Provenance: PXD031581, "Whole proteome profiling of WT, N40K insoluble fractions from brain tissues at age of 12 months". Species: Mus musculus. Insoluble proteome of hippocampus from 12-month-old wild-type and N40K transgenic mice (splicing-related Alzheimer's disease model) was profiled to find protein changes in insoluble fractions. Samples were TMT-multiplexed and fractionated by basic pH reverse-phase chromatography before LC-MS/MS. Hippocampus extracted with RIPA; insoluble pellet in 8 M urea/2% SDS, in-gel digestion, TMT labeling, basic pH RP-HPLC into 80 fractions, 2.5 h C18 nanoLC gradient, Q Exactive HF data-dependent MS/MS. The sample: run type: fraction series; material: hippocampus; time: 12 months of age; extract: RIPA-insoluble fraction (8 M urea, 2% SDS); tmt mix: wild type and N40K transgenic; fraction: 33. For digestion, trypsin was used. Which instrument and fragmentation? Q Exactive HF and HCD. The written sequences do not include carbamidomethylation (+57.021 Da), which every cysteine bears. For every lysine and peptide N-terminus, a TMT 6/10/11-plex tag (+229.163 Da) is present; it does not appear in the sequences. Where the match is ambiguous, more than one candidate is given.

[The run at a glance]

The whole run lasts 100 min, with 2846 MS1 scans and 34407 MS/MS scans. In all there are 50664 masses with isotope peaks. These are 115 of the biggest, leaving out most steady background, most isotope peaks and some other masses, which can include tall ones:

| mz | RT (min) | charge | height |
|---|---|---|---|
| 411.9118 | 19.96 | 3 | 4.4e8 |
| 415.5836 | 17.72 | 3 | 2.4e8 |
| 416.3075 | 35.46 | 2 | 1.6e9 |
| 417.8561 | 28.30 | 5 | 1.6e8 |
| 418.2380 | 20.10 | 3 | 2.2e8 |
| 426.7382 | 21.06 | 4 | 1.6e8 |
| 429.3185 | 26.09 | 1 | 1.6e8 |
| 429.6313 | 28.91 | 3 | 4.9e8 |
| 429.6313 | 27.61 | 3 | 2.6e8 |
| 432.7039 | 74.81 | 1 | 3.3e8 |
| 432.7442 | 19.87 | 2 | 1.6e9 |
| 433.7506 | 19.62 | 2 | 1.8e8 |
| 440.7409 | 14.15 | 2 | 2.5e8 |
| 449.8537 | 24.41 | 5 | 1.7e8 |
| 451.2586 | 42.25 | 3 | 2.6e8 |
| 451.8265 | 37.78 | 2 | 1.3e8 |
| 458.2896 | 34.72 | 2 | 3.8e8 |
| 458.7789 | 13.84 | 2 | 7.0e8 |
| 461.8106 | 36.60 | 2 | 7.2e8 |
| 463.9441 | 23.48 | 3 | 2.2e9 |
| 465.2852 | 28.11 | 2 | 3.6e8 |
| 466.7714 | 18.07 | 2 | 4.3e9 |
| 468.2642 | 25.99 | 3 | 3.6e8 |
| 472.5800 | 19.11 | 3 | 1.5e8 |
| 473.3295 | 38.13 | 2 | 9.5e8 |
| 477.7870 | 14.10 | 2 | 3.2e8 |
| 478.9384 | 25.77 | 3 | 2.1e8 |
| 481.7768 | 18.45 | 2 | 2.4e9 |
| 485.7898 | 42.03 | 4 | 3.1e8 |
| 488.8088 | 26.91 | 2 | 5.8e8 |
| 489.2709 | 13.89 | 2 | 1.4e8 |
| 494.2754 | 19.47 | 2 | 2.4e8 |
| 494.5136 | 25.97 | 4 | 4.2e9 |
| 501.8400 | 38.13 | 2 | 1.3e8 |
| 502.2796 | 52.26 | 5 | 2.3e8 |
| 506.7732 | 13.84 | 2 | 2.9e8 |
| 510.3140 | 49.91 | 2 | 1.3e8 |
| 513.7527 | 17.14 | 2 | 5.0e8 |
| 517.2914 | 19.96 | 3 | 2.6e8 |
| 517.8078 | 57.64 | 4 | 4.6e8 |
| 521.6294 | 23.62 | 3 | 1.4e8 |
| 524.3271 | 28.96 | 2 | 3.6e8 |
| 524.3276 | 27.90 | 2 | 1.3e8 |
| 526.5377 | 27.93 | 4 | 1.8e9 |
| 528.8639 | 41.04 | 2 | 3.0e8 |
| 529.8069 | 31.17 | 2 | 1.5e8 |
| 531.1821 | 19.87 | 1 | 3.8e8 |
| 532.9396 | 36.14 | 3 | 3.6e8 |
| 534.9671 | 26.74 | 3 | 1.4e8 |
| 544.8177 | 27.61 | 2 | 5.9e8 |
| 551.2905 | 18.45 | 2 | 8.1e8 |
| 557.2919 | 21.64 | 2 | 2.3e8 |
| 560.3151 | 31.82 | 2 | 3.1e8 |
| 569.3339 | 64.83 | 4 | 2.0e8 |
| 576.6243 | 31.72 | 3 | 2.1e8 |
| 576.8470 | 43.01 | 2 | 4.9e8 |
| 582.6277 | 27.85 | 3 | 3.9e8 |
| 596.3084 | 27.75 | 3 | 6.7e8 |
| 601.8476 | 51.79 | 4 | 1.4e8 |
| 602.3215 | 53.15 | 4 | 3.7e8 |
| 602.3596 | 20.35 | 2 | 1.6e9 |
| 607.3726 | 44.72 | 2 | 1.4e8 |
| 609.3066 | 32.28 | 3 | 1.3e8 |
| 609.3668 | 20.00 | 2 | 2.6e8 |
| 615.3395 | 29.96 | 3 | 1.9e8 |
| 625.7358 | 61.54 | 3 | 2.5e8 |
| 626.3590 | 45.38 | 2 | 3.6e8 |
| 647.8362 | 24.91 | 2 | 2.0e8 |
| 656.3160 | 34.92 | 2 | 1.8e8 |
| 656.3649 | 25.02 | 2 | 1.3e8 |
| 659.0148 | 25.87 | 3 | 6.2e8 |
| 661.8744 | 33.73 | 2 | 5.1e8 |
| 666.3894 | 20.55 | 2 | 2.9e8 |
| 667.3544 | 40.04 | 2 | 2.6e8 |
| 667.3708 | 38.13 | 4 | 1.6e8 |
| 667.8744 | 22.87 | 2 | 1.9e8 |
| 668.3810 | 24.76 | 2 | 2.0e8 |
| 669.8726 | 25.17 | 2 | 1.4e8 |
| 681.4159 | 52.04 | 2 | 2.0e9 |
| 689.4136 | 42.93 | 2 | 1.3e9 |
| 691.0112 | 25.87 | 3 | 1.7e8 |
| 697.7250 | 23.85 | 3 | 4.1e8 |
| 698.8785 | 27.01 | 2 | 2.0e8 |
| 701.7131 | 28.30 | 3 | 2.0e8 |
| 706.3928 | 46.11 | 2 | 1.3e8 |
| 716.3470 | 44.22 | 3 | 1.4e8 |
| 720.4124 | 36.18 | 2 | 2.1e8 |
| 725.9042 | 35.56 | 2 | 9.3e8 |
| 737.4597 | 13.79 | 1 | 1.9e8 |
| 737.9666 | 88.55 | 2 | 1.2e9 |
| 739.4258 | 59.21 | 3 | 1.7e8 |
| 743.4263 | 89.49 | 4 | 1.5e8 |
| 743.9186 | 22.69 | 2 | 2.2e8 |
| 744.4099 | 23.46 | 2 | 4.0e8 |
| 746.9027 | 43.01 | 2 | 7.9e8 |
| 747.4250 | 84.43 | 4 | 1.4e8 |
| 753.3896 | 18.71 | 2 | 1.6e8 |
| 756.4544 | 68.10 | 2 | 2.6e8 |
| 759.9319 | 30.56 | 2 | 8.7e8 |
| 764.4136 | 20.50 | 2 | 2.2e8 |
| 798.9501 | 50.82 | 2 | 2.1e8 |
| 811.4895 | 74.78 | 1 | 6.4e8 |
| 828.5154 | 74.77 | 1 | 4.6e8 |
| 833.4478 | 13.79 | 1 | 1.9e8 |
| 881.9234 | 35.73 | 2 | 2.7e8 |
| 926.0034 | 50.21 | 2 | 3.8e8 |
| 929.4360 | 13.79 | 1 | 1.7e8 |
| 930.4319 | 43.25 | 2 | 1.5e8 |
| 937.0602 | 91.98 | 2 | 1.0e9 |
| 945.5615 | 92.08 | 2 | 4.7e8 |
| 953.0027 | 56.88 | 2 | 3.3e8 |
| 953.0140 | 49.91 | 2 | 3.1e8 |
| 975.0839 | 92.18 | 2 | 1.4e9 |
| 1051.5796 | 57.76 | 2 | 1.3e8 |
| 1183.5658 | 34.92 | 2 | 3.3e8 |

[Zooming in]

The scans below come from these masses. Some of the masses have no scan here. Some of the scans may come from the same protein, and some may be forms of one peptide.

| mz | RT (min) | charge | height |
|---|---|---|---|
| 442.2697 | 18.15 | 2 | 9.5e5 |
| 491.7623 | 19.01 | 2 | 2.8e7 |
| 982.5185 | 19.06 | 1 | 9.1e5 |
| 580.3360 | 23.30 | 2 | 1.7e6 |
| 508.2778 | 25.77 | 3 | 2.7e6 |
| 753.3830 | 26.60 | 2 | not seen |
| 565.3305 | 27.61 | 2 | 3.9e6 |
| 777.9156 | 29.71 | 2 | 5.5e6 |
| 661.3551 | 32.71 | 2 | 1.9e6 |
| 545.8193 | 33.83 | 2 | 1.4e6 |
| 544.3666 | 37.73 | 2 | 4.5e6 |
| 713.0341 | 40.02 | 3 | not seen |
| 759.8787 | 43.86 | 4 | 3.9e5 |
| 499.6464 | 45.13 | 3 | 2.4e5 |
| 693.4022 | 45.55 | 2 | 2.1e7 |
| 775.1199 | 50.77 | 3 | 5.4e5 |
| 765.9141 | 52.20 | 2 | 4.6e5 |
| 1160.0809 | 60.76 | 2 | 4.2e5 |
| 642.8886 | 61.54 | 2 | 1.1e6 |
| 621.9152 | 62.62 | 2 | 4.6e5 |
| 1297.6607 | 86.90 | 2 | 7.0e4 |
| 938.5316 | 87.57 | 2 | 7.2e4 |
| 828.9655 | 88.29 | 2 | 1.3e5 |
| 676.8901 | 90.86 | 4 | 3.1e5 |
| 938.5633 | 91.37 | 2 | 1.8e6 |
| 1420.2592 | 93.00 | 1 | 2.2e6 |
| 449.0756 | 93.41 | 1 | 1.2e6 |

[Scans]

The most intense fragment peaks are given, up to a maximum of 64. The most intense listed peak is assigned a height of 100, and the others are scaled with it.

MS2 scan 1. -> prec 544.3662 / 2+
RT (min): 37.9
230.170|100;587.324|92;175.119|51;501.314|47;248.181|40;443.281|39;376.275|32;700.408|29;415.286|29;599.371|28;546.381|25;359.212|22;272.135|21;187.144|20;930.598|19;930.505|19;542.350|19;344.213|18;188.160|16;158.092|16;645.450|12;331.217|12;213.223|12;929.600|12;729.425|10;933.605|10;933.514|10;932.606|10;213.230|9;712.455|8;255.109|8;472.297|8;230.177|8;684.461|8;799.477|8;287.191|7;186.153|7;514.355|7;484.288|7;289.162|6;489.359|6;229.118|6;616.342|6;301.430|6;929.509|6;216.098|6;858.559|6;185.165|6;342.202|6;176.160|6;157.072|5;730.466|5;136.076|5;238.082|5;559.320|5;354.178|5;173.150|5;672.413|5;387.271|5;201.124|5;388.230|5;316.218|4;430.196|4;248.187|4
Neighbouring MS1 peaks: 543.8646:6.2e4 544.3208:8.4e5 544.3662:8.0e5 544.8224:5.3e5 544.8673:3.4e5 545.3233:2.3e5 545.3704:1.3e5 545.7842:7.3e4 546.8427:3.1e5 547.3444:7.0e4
Peaks accounted for: 376.275 is y1 +K | 489.359 is y2 +I | 546.381 is y3 +G | 645.450 is y4 +V | 287.191 is b1 +G | 344.213 is b2 +G | 443.281 is b3 +V | 542.350 is b4 +V | 599.371 is b5 +G | 712.455 is b6 +I | 316.218 is a2 | 415.286 is a3 | 514.355 is a4 | 684.461 is a6 | 230.170 is whole tag
Putative peptide: GGVVGIK (very strong)
Another precursor seems to contribute: EIDLVNR/2 at m/z 544.32, with 175.119 is y1 | 289.162 is y2 | 388.230 is y3 | 472.297 is b2 | 501.314 is y4 | 587.324 is b3 | 616.342 is y5 | 700.408 is b4 | 729.425 is y6 | 799.477 is b5

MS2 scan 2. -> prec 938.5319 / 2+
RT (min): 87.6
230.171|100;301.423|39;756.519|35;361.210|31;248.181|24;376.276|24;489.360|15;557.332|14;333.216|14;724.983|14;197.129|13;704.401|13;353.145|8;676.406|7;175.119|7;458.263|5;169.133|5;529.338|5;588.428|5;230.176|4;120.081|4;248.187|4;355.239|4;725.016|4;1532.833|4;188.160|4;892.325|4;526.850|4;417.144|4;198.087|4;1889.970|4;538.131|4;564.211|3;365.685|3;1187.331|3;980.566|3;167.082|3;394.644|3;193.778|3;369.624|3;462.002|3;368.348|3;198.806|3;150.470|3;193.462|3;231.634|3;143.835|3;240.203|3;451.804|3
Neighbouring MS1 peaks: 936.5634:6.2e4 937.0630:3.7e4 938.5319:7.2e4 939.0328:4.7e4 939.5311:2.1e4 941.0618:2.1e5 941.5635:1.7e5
Peaks accounted for: 376.276 is y1 +K | 489.360 is y2 +L | 588.428 is y3 +V | 756.519 is y5 +PA | 361.210 is b1 +M | 458.263 is b2 +P | 557.332 is b3 +V | 704.401 is b4 +F | 333.216 is a1 | 529.338 is a3 | 676.406 is a4 | 417.144 is PGM(+15.99)D internal | 120.081 is imm. F | 230.171 is whole tag
Putative peptide: MPVFPGM(+15.99)DPAVLK (very strong)

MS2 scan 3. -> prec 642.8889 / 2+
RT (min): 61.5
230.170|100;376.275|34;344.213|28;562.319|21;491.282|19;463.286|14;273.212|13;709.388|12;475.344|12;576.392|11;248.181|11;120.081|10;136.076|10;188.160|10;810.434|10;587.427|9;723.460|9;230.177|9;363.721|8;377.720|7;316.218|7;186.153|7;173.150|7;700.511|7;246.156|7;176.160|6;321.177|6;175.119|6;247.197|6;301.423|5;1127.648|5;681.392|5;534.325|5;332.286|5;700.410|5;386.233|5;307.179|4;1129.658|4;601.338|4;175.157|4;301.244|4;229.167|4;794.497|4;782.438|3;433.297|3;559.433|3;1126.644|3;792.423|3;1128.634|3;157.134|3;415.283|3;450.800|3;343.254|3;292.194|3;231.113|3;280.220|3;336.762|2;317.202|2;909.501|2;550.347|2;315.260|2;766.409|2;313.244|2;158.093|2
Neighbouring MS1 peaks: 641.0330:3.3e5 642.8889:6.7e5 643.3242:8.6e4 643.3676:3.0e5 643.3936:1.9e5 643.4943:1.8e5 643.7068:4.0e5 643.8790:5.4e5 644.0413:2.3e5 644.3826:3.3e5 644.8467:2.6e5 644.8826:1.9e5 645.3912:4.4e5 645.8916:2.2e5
Peaks accounted for: 376.275 is y1 +K | 475.344 is y2 +V | 576.392 is y3 +T | 723.460 is y4 +F | 794.497 is y5 +A | 344.213 is b1 +N | 491.282 is b2 +F | 562.319 is b3 +A | 709.388 is b4 +F | 810.434 is b5 +T | 909.501 is b6 +V | 792.423 is b5-H2O | 316.218 is a1 | 463.286 is a2 | 534.325 is a3 | 681.392 is a4 | 782.438 is a5 | 120.081 is imm. F | 230.170 is whole tag
Putative peptide: NFAFTVK (very strong)

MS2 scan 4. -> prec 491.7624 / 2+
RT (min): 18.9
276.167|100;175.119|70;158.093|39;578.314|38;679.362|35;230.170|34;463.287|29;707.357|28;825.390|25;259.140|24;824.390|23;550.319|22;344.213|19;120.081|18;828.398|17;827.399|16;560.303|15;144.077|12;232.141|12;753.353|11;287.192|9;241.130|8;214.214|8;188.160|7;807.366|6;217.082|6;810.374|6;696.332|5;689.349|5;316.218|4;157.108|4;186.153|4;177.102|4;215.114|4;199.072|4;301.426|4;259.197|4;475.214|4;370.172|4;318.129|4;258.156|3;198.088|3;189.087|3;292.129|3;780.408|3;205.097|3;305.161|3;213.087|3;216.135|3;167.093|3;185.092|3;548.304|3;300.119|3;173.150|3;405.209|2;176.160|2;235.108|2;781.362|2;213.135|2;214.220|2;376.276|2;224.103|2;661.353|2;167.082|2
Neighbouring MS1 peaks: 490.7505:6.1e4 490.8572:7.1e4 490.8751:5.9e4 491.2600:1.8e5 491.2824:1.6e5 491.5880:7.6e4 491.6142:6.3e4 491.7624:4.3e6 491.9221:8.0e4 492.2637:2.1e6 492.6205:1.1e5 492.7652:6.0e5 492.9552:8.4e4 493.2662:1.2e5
Peaks accounted for: 175.119 is y1 +R | 276.167 is y2 +T | 405.209 is y3 +E | 696.332 is y6 +GFS | 287.192 is b1 +G | 344.213 is b2 +G | 578.314 is b4 +FS | 707.357 is b5 +E | 157.108 is y1-H2O | 158.093 is y1-NH3 | 258.156 is y2-H2O | 259.140 is y2-NH3 | 475.214 is y4-NH3 | 560.303 is b4-H2O | 689.349 is b5-H2O | 259.197 is a1 | 316.218 is a2 | 463.287 is a3 | 550.319 is a4 | 679.362 is a5 | 177.102 is GF-CO internal | 189.087 is SE-CO internal | 199.072 is SE-H2O internal | 205.097 is GF internal | 217.082 is SE internal | 235.108 is FS internal | 292.129 is GFS internal | 300.119 is SET-H2O internal | 318.129 is SET internal | 120.081 is imm. F | 230.170 is whole tag
Putative peptide: GGFSETR (strong)

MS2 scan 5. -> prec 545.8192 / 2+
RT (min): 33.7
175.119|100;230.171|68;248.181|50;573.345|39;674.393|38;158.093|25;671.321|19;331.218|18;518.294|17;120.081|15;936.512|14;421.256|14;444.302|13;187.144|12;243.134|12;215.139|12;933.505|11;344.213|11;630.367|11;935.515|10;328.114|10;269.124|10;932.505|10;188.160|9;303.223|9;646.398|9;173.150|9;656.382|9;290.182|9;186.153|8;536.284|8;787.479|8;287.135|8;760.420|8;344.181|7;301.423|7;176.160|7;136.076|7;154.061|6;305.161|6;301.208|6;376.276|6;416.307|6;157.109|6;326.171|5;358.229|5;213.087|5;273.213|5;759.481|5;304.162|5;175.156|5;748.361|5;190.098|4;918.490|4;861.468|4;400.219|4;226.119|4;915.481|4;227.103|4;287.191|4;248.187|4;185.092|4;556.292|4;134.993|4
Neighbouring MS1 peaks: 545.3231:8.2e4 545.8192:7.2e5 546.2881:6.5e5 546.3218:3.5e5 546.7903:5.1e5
Peaks accounted for: 175.119 is y1 +R | 304.162 is y2 +E | 518.294 is y4 +TL | 760.420 is y6 +LE | 331.218 is b1 +T | 444.302 is b2 +L | 573.345 is b3 +E | 674.393 is b4 +T | 787.479 is b5 +L | 157.109 is y1-H2O | 158.093 is y1-NH3 | 287.135 is y2-NH3 | 400.219 is y3-NH3 | 656.382 is b4-H2O | 303.223 is a1 | 416.307 is a2 | 646.398 is a4 | 759.481 is a5 | 326.171 is LET-H2O internal | 344.181 is LET internal | 230.171 is whole tag
Putative peptide: TLETLER (very strong)
Another precursor seems to contribute: NPDDVFR/2 at m/z 546.29, with 421.256 is y3 | 536.284 is y4 | 556.292 is b3 | 671.321 is b4 | 748.361 is y6

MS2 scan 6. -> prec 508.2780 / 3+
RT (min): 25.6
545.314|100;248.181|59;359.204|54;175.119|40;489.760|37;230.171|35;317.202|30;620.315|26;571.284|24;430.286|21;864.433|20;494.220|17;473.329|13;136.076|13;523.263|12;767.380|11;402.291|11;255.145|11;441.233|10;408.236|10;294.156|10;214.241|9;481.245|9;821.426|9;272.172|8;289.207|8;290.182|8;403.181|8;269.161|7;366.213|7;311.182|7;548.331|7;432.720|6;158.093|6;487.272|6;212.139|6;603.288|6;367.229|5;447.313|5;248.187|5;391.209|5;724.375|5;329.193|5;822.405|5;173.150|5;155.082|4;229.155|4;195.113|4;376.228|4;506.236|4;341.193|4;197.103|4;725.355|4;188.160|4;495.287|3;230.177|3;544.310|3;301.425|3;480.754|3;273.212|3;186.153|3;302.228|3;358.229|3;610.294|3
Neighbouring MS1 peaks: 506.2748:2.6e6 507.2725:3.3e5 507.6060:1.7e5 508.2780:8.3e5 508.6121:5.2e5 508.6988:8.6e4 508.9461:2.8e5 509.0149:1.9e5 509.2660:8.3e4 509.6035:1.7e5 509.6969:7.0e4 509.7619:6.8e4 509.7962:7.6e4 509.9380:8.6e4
Peaks accounted for: 175.119 is y1 +R | 272.172 is y2 +P | 359.204 is y3 +S | 571.284 is y5 +PD | 441.233 is y8 2+ +PGR | 489.760 is y9 2+ +P | 317.202 is b1 +S | 430.286 is b2 +L | 545.314 is b3 +D | 158.093 is y1-NH3 | 255.145 is y2-NH3 | 341.193 is y3-H2O | 767.380 is y7-NH3 | 864.433 is y8-NH3 | 432.720 is y8-NH3 2+ | 480.754 is y9-H2O 2+ | 481.245 is y9-NH3 2+ | 289.207 is a1 | 402.291 is a2 | 155.082 is PG internal | 195.113 is PP internal | 311.182 is PGR internal | 408.236 is PPGR internal | 523.263 is PGRPD internal | 610.294 is PGRPDS internal | 620.315 is PPGRPD internal | 230.171 is whole tag
Putative peptide: SLDPPGRPDSPR (very strong)

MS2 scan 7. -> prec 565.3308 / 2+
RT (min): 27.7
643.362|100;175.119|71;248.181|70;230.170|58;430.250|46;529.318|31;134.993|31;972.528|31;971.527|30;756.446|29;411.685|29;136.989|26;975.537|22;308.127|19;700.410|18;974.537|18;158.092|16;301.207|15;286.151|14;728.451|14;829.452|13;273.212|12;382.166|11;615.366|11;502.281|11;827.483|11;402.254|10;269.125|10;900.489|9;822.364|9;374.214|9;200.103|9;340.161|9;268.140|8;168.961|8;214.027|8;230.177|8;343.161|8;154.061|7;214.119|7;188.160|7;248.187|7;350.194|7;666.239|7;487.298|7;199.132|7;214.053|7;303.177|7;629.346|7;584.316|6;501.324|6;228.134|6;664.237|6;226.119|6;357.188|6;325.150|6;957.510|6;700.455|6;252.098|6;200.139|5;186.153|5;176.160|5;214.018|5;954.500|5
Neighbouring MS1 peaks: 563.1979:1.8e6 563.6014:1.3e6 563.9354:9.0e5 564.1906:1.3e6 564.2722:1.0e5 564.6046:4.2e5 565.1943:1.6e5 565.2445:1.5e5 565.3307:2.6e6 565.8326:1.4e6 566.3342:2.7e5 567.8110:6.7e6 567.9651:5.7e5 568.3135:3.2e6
Peaks accounted for: 175.119 is y1 +R | 303.177 is y2 +Q | 374.214 is y3 +A | 487.298 is y4 +L | 700.410 is y6 +VN | 829.452 is y7 +E | 301.207 is b1 +A | 430.250 is b2 +E | 529.318 is b3 +V | 643.362 is b4 +N | 756.446 is b5 +L | 827.483 is b6 +A | 158.092 is y1-NH3 | 286.151 is y2-NH3 | 357.188 is y3-NH3 | 584.316 is y5-NH3 | 273.212 is a1 | 402.254 is a2 | 501.324 is a3 | 615.366 is a4 | 728.451 is a5 | 200.103 is AQ internal | 200.139 is NL-CO internal | 214.119 is VN internal | 228.134 is NL internal | 325.150 is EVN-H2O internal | 343.161 is EVN internal | 230.170 is whole tag
Putative peptide: AEVNLAQR (very strong)

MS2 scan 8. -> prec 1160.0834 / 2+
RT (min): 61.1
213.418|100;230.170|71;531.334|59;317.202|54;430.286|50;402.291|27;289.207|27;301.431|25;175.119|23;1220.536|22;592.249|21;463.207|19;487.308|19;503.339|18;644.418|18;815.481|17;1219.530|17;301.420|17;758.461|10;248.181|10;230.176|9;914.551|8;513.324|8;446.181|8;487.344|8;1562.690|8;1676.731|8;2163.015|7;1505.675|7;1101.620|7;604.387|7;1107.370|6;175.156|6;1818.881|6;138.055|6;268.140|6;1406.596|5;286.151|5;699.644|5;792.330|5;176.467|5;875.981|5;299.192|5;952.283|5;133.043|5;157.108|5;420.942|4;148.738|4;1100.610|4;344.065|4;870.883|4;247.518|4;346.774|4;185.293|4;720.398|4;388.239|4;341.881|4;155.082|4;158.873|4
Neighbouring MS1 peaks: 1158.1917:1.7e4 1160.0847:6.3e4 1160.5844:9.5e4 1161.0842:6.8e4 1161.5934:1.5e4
Peaks accounted for: 175.119 is y1 +R | 463.207 is y3 +CQ | 592.249 is y4 +E | 792.330 is y6 +AE | 1219.530 is y10 | 317.202 is b1 +S | 430.286 is b2 +L | 531.334 is b3 +T | 644.418 is b4 +I | 758.461 is b5 +N | 815.481 is b6 +G | 914.551 is b7 +V | 1100.610 is b9 +AD | 157.108 is y1-H2O | 286.151 is y2-NH3 | 446.181 is y3-NH3 | 513.324 is b3-H2O | 289.207 is a1 | 402.291 is a2 | 503.339 is a3 | 133.043 is imm. C(cam) | 230.170 is whole tag | 1220.536 is y10 isotope
Putative peptide: SLTINGVADENALAEECQR (very strong)

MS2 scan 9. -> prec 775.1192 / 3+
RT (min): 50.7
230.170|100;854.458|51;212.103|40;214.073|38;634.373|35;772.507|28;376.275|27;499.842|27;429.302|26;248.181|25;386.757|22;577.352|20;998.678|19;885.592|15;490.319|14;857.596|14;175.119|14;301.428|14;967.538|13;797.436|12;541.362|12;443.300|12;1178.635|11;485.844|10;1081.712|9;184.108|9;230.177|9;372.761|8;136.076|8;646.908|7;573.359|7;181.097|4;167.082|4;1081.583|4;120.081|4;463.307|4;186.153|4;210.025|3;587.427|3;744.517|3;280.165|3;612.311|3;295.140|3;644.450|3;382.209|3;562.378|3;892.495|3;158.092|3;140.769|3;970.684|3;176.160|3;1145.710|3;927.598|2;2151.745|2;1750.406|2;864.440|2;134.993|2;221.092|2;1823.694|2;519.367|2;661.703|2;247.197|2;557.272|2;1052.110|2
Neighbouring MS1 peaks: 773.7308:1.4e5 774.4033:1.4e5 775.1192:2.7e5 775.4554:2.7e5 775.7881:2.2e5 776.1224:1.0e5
Peaks accounted for: 376.275 is y1 +K | 490.319 is y2 +N | 577.352 is y3 +S | 634.373 is y4 +G | 797.436 is y5 +Y | 854.458 is y6 +G | 967.538 is y7 +I | 1081.583 is y8 +N | 1178.635 is y9 +P | 587.427 is b1 +K | 644.450 is b2 +G | 772.507 is b3 +Q | 386.757 is b3 2+ | 885.592 is b4 +I | 443.300 is b4 2+ | 998.678 is b5 +L | 499.842 is b5 2+ | 1145.710 is b6 +M(+15.99) | 573.359 is b6 2+ | 1081.712 is b6-CH4SO | 744.517 is a3 | 857.596 is a4 | 970.684 is a5 | 184.108 is PN-CO internal | 212.103 is PN internal | 221.092 is GY internal | 382.209 is PNIG internal | 136.076 is imm. Y | 230.170 is whole tag
Putative peptide: KGQILM(+15.99)PNIGYGSNK (very strong)

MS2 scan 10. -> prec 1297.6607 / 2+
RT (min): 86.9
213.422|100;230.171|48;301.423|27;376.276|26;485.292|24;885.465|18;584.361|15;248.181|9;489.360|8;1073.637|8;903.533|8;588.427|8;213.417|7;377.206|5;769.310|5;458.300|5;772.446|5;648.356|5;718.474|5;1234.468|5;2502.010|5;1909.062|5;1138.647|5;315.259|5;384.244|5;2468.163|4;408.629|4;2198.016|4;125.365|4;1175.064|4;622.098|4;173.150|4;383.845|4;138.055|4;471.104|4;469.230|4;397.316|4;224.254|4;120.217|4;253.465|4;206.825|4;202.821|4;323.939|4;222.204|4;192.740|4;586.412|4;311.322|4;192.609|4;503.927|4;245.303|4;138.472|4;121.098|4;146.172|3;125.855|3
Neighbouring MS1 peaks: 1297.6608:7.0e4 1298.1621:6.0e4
Peaks accounted for: 376.276 is y1 +K | 489.360 is y2 +L | 588.427 is y3 +V | 903.533 is y6 +GEE | 1073.637 is y8 +GI | 377.206 is b1 +M(+15.99) | 648.356 is b4 +ATV | 384.244 is b2-CH4SO | 485.292 is b3-CH4SO | 584.361 is b4-CH4SO | 885.465 is b6-CH4SO | 230.171 is whole tag
Putative peptide: M(+15.99)ATVWDEAEQDGIGEEVLK (strong)

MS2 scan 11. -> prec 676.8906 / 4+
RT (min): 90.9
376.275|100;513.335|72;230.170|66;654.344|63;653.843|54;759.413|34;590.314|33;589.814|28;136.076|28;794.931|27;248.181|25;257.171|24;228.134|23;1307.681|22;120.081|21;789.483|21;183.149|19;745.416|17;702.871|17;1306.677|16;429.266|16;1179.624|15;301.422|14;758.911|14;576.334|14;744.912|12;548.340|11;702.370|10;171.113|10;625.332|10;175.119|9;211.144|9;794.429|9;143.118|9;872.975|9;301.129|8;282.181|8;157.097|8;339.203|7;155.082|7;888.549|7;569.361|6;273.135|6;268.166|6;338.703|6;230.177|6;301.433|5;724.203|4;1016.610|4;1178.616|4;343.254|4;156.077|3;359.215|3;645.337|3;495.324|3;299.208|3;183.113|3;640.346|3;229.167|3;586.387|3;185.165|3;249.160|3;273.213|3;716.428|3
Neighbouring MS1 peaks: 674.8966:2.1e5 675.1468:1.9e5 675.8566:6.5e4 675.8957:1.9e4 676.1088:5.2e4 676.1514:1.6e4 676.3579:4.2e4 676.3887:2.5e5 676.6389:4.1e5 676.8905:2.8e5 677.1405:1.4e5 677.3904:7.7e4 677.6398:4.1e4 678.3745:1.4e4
Peaks accounted for: 376.275 is y1 +K | 513.335 is y2 +H | 257.171 is y2 2+ | 338.703 is y3 2+ +Y | 789.483 is y4 +I | 888.549 is y5 +V | 1016.610 is y7 +GA | 586.387 is b3 +RVT | 1178.616 is b8 | 589.814 is b8 2+ | 625.332 is b9 2+ +A | 1306.677 is b10 +G | 653.843 is b10 2+ | 702.370 is b11 2+ +P | 758.911 is b12 2+ +L | 794.429 is b13 2+ +A | 495.324 is y2-H2O | 569.361 is b3-NH3 | 716.428 is b4-NH3 | 143.118 is AV-CO internal | 155.082 is GP internal | 157.097 is VG internal | 171.113 is AV internal | 183.149 is PL-CO internal | 211.144 is PL internal | 228.134 is AVG internal | 268.166 is GPL internal | 273.135 is YH-CO internal | 282.181 is PLA internal | 301.129 is YH internal | 339.203 is AGPL internal | 120.081 is imm. F | 136.076 is imm. Y | 230.170 is whole tag | 590.314 is b8 2+ isotope | 654.344 is b10 2+ isotope | 702.871 is b11 2+ isotope | 759.413 is b12 2+ isotope | 794.931 is b13 2+ isotope | 1179.624 is b8 isotope | 1307.681 is b10 isotope
Putative peptide: RVTFLCGDAGPLAVGAVIYHK picked at isotope +2 (very strong)

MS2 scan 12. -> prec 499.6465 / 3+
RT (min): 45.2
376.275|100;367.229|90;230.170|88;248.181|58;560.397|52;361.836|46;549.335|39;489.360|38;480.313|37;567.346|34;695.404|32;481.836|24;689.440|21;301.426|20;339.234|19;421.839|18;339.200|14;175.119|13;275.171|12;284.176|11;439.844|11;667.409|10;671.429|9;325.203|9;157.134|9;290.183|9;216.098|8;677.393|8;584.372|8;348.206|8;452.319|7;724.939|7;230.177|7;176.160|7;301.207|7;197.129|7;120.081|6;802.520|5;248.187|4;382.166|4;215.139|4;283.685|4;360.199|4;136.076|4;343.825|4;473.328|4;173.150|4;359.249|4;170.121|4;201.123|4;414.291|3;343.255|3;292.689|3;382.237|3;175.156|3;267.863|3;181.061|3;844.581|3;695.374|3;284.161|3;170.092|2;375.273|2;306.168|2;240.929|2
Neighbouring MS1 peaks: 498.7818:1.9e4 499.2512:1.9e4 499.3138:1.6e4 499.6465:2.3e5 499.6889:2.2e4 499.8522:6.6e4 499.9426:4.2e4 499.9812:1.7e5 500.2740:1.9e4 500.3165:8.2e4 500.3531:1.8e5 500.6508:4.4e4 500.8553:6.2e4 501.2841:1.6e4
Peaks accounted for: 376.275 is y1 +K | 489.360 is y2 +I | 560.397 is y3 +A | 689.440 is y4 +E | 802.520 is y5 +L | 367.229 is b1 +H | 480.313 is b2 +L | 567.346 is b3 +S | 284.176 is b3 2+ | 695.404 is b4 +Q | 348.206 is b4 2+ | 359.249 is y1-NH3 | 671.429 is y4-H2O | 549.335 is b3-H2O | 275.171 is b3-H2O 2+ | 677.393 is b4-H2O | 339.200 is b4-H2O 2+ | 339.234 is a1 | 452.319 is a2 | 667.409 is a4 | 201.123 is LS internal | 216.098 is SQ internal | 230.170 is whole tag
Putative peptide: HLSQLEAIK (very strong)

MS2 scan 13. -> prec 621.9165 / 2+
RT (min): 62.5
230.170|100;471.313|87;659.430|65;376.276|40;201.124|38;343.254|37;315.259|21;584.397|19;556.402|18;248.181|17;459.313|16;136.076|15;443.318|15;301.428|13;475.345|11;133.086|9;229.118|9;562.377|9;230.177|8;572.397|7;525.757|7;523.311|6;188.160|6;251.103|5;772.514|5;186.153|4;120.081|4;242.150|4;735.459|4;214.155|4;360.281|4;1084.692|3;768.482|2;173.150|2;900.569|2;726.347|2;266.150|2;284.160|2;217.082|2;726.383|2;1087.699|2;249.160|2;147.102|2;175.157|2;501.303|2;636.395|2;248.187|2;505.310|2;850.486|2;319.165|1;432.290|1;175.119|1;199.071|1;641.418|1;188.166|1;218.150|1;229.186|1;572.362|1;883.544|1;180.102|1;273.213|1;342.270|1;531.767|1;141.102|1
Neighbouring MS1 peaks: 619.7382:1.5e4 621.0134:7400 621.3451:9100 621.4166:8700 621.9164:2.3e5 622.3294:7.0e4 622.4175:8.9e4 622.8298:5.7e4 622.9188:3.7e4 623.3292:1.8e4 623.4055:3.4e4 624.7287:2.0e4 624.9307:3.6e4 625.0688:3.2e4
Peaks accounted for: 376.276 is y1 +K | 475.345 is y2 +V | 562.377 is y3 +S | 659.430 is y4 +P | 772.514 is y5 +I | 900.569 is y6 +Q | 343.254 is b1 +L | 471.313 is b2 +Q | 584.397 is b3 +I | 768.482 is b5 +PS | 641.418 is y4-H2O | 883.544 is y6-NH3 | 315.259 is a1 | 443.318 is a2 | 556.402 is a3 | 214.155 is QI-CO internal | 242.150 is QI internal | 266.150 is PSV-H2O internal | 284.160 is PSV internal | 230.170 is whole tag
Putative peptide: LQIPSVK (very strong)

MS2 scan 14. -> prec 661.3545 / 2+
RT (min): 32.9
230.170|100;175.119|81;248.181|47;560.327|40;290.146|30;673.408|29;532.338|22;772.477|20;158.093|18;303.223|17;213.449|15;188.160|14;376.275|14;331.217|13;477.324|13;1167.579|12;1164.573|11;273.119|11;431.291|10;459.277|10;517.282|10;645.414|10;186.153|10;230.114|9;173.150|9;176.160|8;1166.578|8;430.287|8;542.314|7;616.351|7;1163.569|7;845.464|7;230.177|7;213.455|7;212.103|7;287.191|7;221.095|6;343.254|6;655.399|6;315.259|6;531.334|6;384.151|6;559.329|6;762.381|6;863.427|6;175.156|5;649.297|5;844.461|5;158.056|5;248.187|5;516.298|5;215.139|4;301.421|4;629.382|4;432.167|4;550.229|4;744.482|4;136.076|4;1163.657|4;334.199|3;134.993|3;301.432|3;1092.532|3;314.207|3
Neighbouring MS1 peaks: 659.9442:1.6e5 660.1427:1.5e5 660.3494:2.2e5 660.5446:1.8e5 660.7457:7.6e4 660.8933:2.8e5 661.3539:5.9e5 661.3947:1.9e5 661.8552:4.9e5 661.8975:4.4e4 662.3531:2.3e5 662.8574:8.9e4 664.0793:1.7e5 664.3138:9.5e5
Peaks accounted for: 175.119 is y1 +R | 290.146 is y2 +D | 550.229 is y4 +ME | 649.297 is y5 +V | 762.381 is y6 +L | 863.427 is y7 +T | 331.217 is b1 +T | 459.277 is b2 +Q | 560.327 is b3 +T | 673.408 is b4 +L | 772.477 is b5 +V | 158.093 is y1-NH3 | 273.119 is y2-NH3 | 542.314 is b3-H2O | 655.399 is b4-H2O | 303.223 is a1 | 645.414 is a4 | 744.482 is a5 | 212.103 is QT-H2O internal | 215.139 is TL internal | 230.114 is QT internal | 314.207 is TLV internal | 230.170 is whole tag
Putative peptide: TQTLVMEDR (very strong)

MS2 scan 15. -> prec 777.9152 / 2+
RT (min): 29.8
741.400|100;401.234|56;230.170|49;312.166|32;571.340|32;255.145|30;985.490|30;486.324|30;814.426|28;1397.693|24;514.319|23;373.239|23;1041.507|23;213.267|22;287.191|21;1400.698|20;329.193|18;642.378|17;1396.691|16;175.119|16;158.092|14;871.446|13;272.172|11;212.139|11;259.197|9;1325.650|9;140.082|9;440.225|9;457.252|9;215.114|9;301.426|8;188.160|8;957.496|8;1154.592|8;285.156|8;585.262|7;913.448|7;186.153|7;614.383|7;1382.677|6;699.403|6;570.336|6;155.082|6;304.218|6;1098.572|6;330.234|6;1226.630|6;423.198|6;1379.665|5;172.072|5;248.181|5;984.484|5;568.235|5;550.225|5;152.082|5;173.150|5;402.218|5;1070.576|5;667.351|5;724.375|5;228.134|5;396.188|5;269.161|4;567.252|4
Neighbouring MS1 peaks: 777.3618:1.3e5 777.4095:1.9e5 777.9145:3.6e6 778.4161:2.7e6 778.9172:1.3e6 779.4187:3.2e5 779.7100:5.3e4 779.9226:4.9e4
Peaks accounted for: 175.119 is y1 +R | 272.172 is y2 +P | 329.193 is y3 +G | 457.252 is y5 +GA | 984.484 is y10 | 1041.507 is y11 +G | 1154.592 is y12 +L | 287.191 is b1 +G | 401.234 is b3 +GG | 514.319 is b4 +L | 571.340 is b5 +G | 699.403 is b6 +Q | 1098.572 is b10 | 1226.630 is b12 +GA | 158.092 is y1-NH3 | 255.145 is y2-NH3 | 312.166 is y3-NH3 | 440.225 is y5-NH3 | 259.197 is a1 | 373.239 is a3 | 486.324 is a4 | 1070.576 is a10 | 228.134 is GGL internal | 285.156 is QGV internal | 230.170 is whole tag
Putative peptide: GGGLGQGVQDGAGPR (weak); else GGGLGQGVQGDAGPR (very weak)

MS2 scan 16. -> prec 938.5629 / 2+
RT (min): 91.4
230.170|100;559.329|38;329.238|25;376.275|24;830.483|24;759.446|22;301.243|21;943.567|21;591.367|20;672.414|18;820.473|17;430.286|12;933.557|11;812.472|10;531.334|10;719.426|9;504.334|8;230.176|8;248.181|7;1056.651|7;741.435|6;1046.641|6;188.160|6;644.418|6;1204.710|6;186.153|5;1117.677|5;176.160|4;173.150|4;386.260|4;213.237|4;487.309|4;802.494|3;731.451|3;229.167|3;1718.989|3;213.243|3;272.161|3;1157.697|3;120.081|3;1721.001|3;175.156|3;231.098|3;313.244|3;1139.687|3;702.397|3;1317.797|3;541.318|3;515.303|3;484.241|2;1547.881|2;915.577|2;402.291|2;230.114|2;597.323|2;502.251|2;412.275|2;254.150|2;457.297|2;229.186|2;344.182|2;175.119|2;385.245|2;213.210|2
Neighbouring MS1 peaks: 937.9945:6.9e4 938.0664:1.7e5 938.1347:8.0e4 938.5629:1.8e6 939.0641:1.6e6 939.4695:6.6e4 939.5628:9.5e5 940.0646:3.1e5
Peaks accounted for: 376.275 is y1 +K | 504.334 is y2 +Q | 591.367 is y3 +S | 719.426 is y4 +Q | 820.473 is y5 +T | 933.557 is y6 +L | 1046.641 is y7 +L | 1117.677 is y8 +A | 1204.710 is y9 +S | 1317.797 is y10 +L | 1547.881 is y12 +TE | 329.238 is b1 +V | 430.286 is b2 +T | 559.329 is b3 +E | 672.414 is b4 +L | 759.446 is b5 +S | 830.483 is b6 +A | 943.567 is b7 +L | 1056.651 is b8 +L | 1157.697 is b9 +T | 487.309 is y2-NH3 | 702.397 is y4-NH3 | 412.275 is b2-H2O | 541.318 is b3-H2O | 741.435 is b5-H2O | 812.472 is b6-H2O | 1139.687 is b9-H2O | 301.243 is a1 | 402.291 is a2 | 531.334 is a3 | 644.418 is a4 | 731.451 is a5 | 915.577 is a7 | 230.114 is TQ internal | 231.098 is TE internal | 254.150 is LSA-H2O internal | 272.161 is LSA internal | 344.182 is TEL internal | 385.245 is LSAL internal | 230.170 is whole tag
Putative peptide: VTELSALLTQSQK (very strong)

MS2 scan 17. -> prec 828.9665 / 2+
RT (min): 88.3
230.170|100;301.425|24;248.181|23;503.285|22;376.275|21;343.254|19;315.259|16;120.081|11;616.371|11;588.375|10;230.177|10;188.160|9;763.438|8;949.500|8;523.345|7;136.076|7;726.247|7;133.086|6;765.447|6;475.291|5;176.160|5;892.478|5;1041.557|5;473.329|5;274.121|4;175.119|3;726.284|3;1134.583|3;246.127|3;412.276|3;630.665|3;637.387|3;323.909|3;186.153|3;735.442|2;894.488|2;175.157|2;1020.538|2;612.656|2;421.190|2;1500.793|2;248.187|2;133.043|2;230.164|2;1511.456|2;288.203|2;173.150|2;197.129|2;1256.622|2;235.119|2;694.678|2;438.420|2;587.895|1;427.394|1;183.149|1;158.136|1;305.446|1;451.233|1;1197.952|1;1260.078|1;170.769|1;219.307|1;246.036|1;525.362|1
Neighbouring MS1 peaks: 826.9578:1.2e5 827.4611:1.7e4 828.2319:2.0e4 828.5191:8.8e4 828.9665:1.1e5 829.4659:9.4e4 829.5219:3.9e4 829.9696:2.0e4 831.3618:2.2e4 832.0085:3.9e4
Peaks accounted for: 376.275 is y1 +K | 523.345 is y2 +F | 637.387 is y3 +N | 765.447 is y5 +GA | 894.488 is y6 +E | 1041.557 is y7 +F | 343.254 is b1 +I | 503.285 is b2 +C | 616.371 is b3 +L | 763.438 is b4 +F | 892.478 is b5 +E | 949.500 is b6 +G | 1020.538 is b7 +A | 1134.583 is b8 +N | 315.259 is a1 | 475.291 is a2 | 588.375 is a3 | 735.442 is a4 | 421.190 is CLF internal | 120.081 is imm. F | 133.043 is imm. C(cam) | 230.170 is whole tag
Putative peptide: ICLFEGANFK (very strong)

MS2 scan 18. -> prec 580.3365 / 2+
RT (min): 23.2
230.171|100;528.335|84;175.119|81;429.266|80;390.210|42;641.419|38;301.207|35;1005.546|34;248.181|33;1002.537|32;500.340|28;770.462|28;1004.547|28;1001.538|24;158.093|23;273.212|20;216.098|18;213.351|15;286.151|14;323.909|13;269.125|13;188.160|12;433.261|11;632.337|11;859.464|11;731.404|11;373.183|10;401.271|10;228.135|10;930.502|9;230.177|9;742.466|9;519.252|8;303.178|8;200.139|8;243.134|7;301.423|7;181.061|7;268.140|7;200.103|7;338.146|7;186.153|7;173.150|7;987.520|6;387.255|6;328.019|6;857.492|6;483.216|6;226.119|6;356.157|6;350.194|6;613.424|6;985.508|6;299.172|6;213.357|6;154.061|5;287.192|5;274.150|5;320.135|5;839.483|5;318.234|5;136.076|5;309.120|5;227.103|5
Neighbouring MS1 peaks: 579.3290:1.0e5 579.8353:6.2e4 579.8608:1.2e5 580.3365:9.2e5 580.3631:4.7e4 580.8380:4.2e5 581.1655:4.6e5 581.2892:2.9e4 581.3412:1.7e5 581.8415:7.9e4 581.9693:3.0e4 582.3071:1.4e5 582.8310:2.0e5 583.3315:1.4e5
Peaks accounted for: 175.119 is y1 +R | 303.178 is y2 +Q | 390.210 is y3 +S | 519.252 is y4 +E | 632.337 is y5 +I | 731.404 is y6 +V | 859.464 is y7 +Q | 301.207 is b1 +A | 429.266 is b2 +Q | 528.335 is b3 +V | 641.419 is b4 +I | 770.462 is b5 +E | 857.492 is b6 +S | 158.093 is y1-NH3 | 286.151 is y2-NH3 | 373.183 is y3-NH3 | 839.483 is b6-H2O | 273.212 is a1 | 401.271 is a2 | 500.340 is a3 | 613.424 is a4 | 742.466 is a5 | 200.139 is QV-CO internal | 216.098 is SQ internal | 228.135 is QV internal | 243.134 is IE internal | 230.171 is whole tag
Putative peptide: AQVIESQR (very strong)

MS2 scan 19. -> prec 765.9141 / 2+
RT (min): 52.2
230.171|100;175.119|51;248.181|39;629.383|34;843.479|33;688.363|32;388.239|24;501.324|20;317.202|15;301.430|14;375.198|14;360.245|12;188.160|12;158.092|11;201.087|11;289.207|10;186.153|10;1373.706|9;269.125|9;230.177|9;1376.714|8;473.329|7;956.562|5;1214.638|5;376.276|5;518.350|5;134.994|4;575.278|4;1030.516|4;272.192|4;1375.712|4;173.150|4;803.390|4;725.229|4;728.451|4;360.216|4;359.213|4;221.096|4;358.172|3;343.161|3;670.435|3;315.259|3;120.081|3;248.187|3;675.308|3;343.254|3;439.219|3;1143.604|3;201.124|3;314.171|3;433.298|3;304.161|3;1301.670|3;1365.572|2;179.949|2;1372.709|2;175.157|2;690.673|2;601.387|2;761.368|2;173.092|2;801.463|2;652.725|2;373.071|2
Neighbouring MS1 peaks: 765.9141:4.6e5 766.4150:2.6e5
Peaks accounted for: 175.119 is y1 +R | 304.161 is y2 +E | 375.198 is y3 +A | 575.278 is y5 +AE | 688.363 is y6 +L | 803.390 is y7 +D | 1030.516 is y9 +QV | 1143.604 is y10 +L | 1214.638 is y11 +A | 317.202 is b1 +S | 388.239 is b2 +A | 501.324 is b3 +L | 629.383 is b4 +Q | 728.451 is b5 +V | 843.479 is b6 +D | 956.562 is b7 +L | 158.092 is y1-NH3 | 358.172 is y3-NH3 | 289.207 is a1 | 360.245 is a2 | 473.329 is a3 | 601.387 is a4 | 173.092 is AE-CO internal | 201.087 is AE internal | 314.171 is LAE internal | 343.161 is QVD internal | 230.171 is whole tag
Putative peptide: SALQVDLAEAER (strong)

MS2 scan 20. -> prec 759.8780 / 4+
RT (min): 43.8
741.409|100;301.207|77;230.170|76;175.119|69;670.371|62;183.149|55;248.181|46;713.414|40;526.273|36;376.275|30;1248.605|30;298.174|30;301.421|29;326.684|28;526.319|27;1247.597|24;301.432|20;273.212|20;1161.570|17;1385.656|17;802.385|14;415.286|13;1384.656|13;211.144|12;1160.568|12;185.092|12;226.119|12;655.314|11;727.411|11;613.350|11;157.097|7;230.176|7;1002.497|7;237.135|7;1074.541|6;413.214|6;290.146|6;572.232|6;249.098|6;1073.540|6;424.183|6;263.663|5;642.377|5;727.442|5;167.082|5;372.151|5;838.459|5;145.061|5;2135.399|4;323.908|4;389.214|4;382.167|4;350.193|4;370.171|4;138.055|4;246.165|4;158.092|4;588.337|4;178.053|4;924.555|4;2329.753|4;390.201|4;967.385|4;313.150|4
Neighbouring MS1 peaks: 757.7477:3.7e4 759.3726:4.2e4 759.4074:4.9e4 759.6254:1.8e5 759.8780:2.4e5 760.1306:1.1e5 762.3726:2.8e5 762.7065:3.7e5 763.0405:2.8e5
Peaks accounted for: 175.119 is y1 +R | 290.146 is y2 +D | 389.214 is y3 +V | 526.273 is y4 +H | 655.314 is y5 +E | 802.385 is y6 +F | 1002.497 is y8 +SI | 1073.540 is y9 +A | 1160.568 is y10 +S | 1247.597 is y11 +S | 1384.656 is y12 +H | 301.207 is b1 +A | 526.319 is b3 +PQ | 613.350 is b4 +S | 670.371 is b5 +G | 741.409 is b6 +A | 838.459 is b7 +P | 158.092 is y1-NH3 | 273.212 is a1 | 642.377 is a5 | 713.414 is a6 | 145.061 is SG internal | 157.097 is PS-CO internal | 167.082 is PS-H2O internal | 183.149 is PL-CO internal | 185.092 is PS internal | 211.144 is PL internal | 226.119 is PQ internal | 237.135 is HV internal | 298.174 is LPS internal | 313.150 is PQS internal | 370.171 is PQSG internal | 372.151 is NEQ internal | 390.201 is IFE internal | 572.232 is PSSGNE internal | 230.170 is whole tag | 1074.541 is y9 isotope | 1161.570 is y10 isotope | 1248.605 is y11 isotope | 1385.656 is y12 isotope
Putative peptide: APQSGAPLPSSGNEQHSSASIFEHVDR picked at isotope +2 (strong); else APQSGAPLPSSGN(+0.98)EQHSSASIFEHVDR picked at isotope +1 (very weak)

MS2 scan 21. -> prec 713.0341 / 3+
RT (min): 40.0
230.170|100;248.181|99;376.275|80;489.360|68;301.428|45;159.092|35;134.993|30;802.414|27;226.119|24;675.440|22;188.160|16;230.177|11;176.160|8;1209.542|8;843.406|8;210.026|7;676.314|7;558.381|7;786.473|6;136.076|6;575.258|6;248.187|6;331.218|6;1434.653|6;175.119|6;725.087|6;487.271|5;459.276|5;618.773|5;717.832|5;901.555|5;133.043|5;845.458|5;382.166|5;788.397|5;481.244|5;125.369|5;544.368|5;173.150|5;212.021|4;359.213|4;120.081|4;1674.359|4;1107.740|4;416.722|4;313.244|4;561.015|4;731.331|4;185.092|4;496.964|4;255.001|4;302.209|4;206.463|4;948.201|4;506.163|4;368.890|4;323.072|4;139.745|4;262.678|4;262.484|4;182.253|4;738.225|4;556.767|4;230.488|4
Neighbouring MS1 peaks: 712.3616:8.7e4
Peaks accounted for: 376.275 is y1 +K | 489.360 is y2 +L | 675.440 is y3 +W | 359.213 is b1 +E | 575.258 is b7 2+ | 618.773 is b8 2+ +S | 731.331 is b10 2+ +PQ | 786.473 is y4-NH3 | 843.406 is b5-NH3 | 331.218 is a1 | 133.043 is imm. C(cam) | 159.092 is imm. W | 230.170 is whole tag
Putative peptide: EERSEECSPQWLK picked at isotope +1 (very strong)

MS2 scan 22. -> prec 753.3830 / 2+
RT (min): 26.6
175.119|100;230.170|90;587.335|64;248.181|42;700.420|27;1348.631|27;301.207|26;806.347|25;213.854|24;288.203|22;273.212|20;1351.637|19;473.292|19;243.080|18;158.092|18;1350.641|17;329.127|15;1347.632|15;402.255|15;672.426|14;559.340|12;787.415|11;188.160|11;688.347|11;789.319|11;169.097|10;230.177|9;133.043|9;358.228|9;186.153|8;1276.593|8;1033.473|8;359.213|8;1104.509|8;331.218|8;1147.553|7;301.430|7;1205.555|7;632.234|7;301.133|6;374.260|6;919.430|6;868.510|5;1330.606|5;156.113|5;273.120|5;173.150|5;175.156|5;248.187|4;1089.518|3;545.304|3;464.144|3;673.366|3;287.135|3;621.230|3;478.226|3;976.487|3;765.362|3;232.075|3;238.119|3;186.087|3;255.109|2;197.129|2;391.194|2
Peaks accounted for: 175.119 is y1 +R | 391.194 is y3 +TD | 478.226 is y4 +S | 806.347 is y7 +PAC | 919.430 is y8 +L | 1033.473 is y9 +N | 1104.509 is y10 +A | 1205.555 is y11 +T | 301.207 is b1 +A | 402.255 is b2 +T | 473.292 is b3 +A | 587.335 is b4 +N | 700.420 is b5 +L | 868.510 is b7 +PA | 158.092 is y1-NH3 | 273.120 is y2-NH3 | 621.230 is y5-NH3 | 789.319 is y7-NH3 | 273.212 is a1 | 374.260 is a2 | 559.340 is a4 | 672.426 is a5 | 169.097 is PA internal | 186.087 is AN internal | 232.075 is AC internal | 287.135 is TAN internal | 329.127 is PAC internal | 464.144 is CSTD internal | 632.234 is PACSTD internal | 133.043 is imm. C(cam) | 230.170 is whole tag
Putative peptide: ATANLPACSTDR (very strong)

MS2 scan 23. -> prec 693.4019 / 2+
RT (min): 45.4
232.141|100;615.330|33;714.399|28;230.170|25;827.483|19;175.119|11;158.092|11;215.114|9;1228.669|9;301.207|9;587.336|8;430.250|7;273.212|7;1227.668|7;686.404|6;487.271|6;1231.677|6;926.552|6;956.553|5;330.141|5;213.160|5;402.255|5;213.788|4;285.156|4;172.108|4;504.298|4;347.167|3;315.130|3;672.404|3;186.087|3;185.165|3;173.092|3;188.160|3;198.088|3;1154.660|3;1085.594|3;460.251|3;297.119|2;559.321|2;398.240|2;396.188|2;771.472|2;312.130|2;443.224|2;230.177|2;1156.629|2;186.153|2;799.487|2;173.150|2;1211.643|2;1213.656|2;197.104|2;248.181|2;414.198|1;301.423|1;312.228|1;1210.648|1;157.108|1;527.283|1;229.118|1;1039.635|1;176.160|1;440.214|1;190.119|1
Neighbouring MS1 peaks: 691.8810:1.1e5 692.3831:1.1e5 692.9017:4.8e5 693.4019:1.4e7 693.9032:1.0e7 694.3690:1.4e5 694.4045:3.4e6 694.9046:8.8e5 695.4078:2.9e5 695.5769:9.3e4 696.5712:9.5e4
Peaks accounted for: 175.119 is y1 +R | 232.141 is y2 +G | 347.167 is y3 +D | 460.251 is y4 +L | 559.321 is y5 +V | 672.404 is y6 +L | 771.472 is y7 +V | 956.553 is y9 +GQ | 1085.594 is y10 +E | 301.207 is b1 +A | 430.250 is b2 +E | 487.271 is b3 +G | 615.330 is b4 +Q | 714.399 is b5 +V | 827.483 is b6 +L | 926.552 is b7 +V | 1039.635 is b8 +L | 1154.660 is b9 +D | 157.108 is y1-H2O | 158.092 is y1-NH3 | 215.114 is y2-NH3 | 330.141 is y3-NH3 | 443.224 is y4-NH3 | 273.212 is a1 | 402.255 is a2 | 587.336 is a4 | 686.404 is a5 | 799.487 is a6 | 185.165 is VL-CO internal | 186.087 is GQ internal | 213.160 is VL internal | 229.118 is LD internal | 285.156 is GQV internal | 297.119 is EGQ-H2O internal | 312.228 is VLV internal | 315.130 is EGQ internal | 398.240 is GQVL internal | 414.198 is EGQV internal | 230.170 is whole tag
Putative peptide: AEGQVLVLDGR (very strong)

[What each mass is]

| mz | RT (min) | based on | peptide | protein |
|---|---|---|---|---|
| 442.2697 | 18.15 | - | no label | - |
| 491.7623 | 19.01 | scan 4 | GGFSETR | Epb41l1 |
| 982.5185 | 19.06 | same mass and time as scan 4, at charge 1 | GGFSETR | Epb41l1 |
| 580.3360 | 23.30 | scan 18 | AQVIESQR | Cep250 |
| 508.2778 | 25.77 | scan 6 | SLDPPGRPDSPR | Gpr158 |
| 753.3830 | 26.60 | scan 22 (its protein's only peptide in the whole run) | ATANLPACSTDR | Ubac1 (rests on one peptide) |
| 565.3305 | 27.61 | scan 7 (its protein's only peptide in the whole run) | AEVNLAQR | Ncbp3 (rests on one peptide) |
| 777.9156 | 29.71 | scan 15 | GGGLGQGVQDGAGPR (only a guess) | - |
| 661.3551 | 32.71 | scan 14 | TQTLVMEDR | Gpr158 |
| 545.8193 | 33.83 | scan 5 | TLETLER | Cep250 |
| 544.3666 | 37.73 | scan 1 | GGVVGIK | Aldoa |
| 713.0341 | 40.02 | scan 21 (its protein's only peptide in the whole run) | EERSEECSPQWLK picked at isotope +1 | Kiaa1671 (rests on one peptide) |
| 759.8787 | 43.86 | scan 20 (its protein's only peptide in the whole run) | APQSGAPLPSSGNEQHSSASIFEHVDR picked at isotope +2 | Kiaa1549 (rests on one peptide) |
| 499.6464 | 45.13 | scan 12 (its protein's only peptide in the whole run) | HLSQLEAIK | Cacna2d3 (rests on one peptide) |
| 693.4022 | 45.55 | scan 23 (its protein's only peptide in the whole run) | AEGQVLVLDGR | Rpl13a (rests on one peptide) |
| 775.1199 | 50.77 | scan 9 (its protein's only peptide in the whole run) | KGQILM(+15.99)PNIGYGSNK | Rpl32 (rests on one peptide) |
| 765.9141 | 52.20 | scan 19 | SALQVDLAEAER | Cep250 |
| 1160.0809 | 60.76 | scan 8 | SLTINGVADENALAEECQR | Dnajb6 |
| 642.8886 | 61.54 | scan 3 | NFAFTVK | Epb41l1 |
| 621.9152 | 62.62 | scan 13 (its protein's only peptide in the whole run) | LQIPSVK | Kiaa1549 (rests on one peptide) |
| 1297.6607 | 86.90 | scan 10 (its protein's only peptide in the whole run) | M(+15.99)ATVWDEAEQDGIGEEVLK | Psmc3 (rests on one peptide) |
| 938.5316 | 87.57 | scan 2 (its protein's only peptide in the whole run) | MPVFPGM(+15.99)DPAVLK | Kiaa1671 (rests on one peptide) |
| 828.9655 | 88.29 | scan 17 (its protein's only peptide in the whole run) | ICLFEGANFK | Crybb1 (rests on one peptide) |
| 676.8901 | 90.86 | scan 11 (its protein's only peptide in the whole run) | RVTFLCGDAGPLAVGAVIYHK picked at isotope +2 | Lancl2 (rests on one peptide) |
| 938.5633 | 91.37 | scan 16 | VTELSALLTQSQK | Cep250 |
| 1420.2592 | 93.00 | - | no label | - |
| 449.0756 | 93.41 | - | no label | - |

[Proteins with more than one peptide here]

- Scans 2 and 21: 2 peptides of Uncharacterized protein KIAA1671 (Kiaa1671, Q8BRV5). These scans cover residues 223-235 and 281-293 of its 308 residues.
- Scans 3 and 4: 2 peptides of Erythrocyte membrane protein band 4.1 like 1 (Epb41l1, E9PV14). These scans cover residues 168-174 and 1492-1498 of its 1556 residues.
- Scans 5, 16, 18 and 19: 4 peptides of Centrosome-associated protein CEP250 (Cep250, Q60952). These scans cover residues 284-296, 642-653, 877-883 and 1527-1534 of its 2414 residues.
- Scans 6 and 14: 2 peptides of Metabotropic glycine receptor (Gpr158, Q8C419). These scans cover residues 25-36 and 920-928 of its 1200 residues.
- Scans 13 and 20: 2 peptides of UPF0606 protein KIAA1549 (Kiaa1549, Q68FD9). These scans cover residues 1334-1340 and 1434-1460 of its 1940 residues.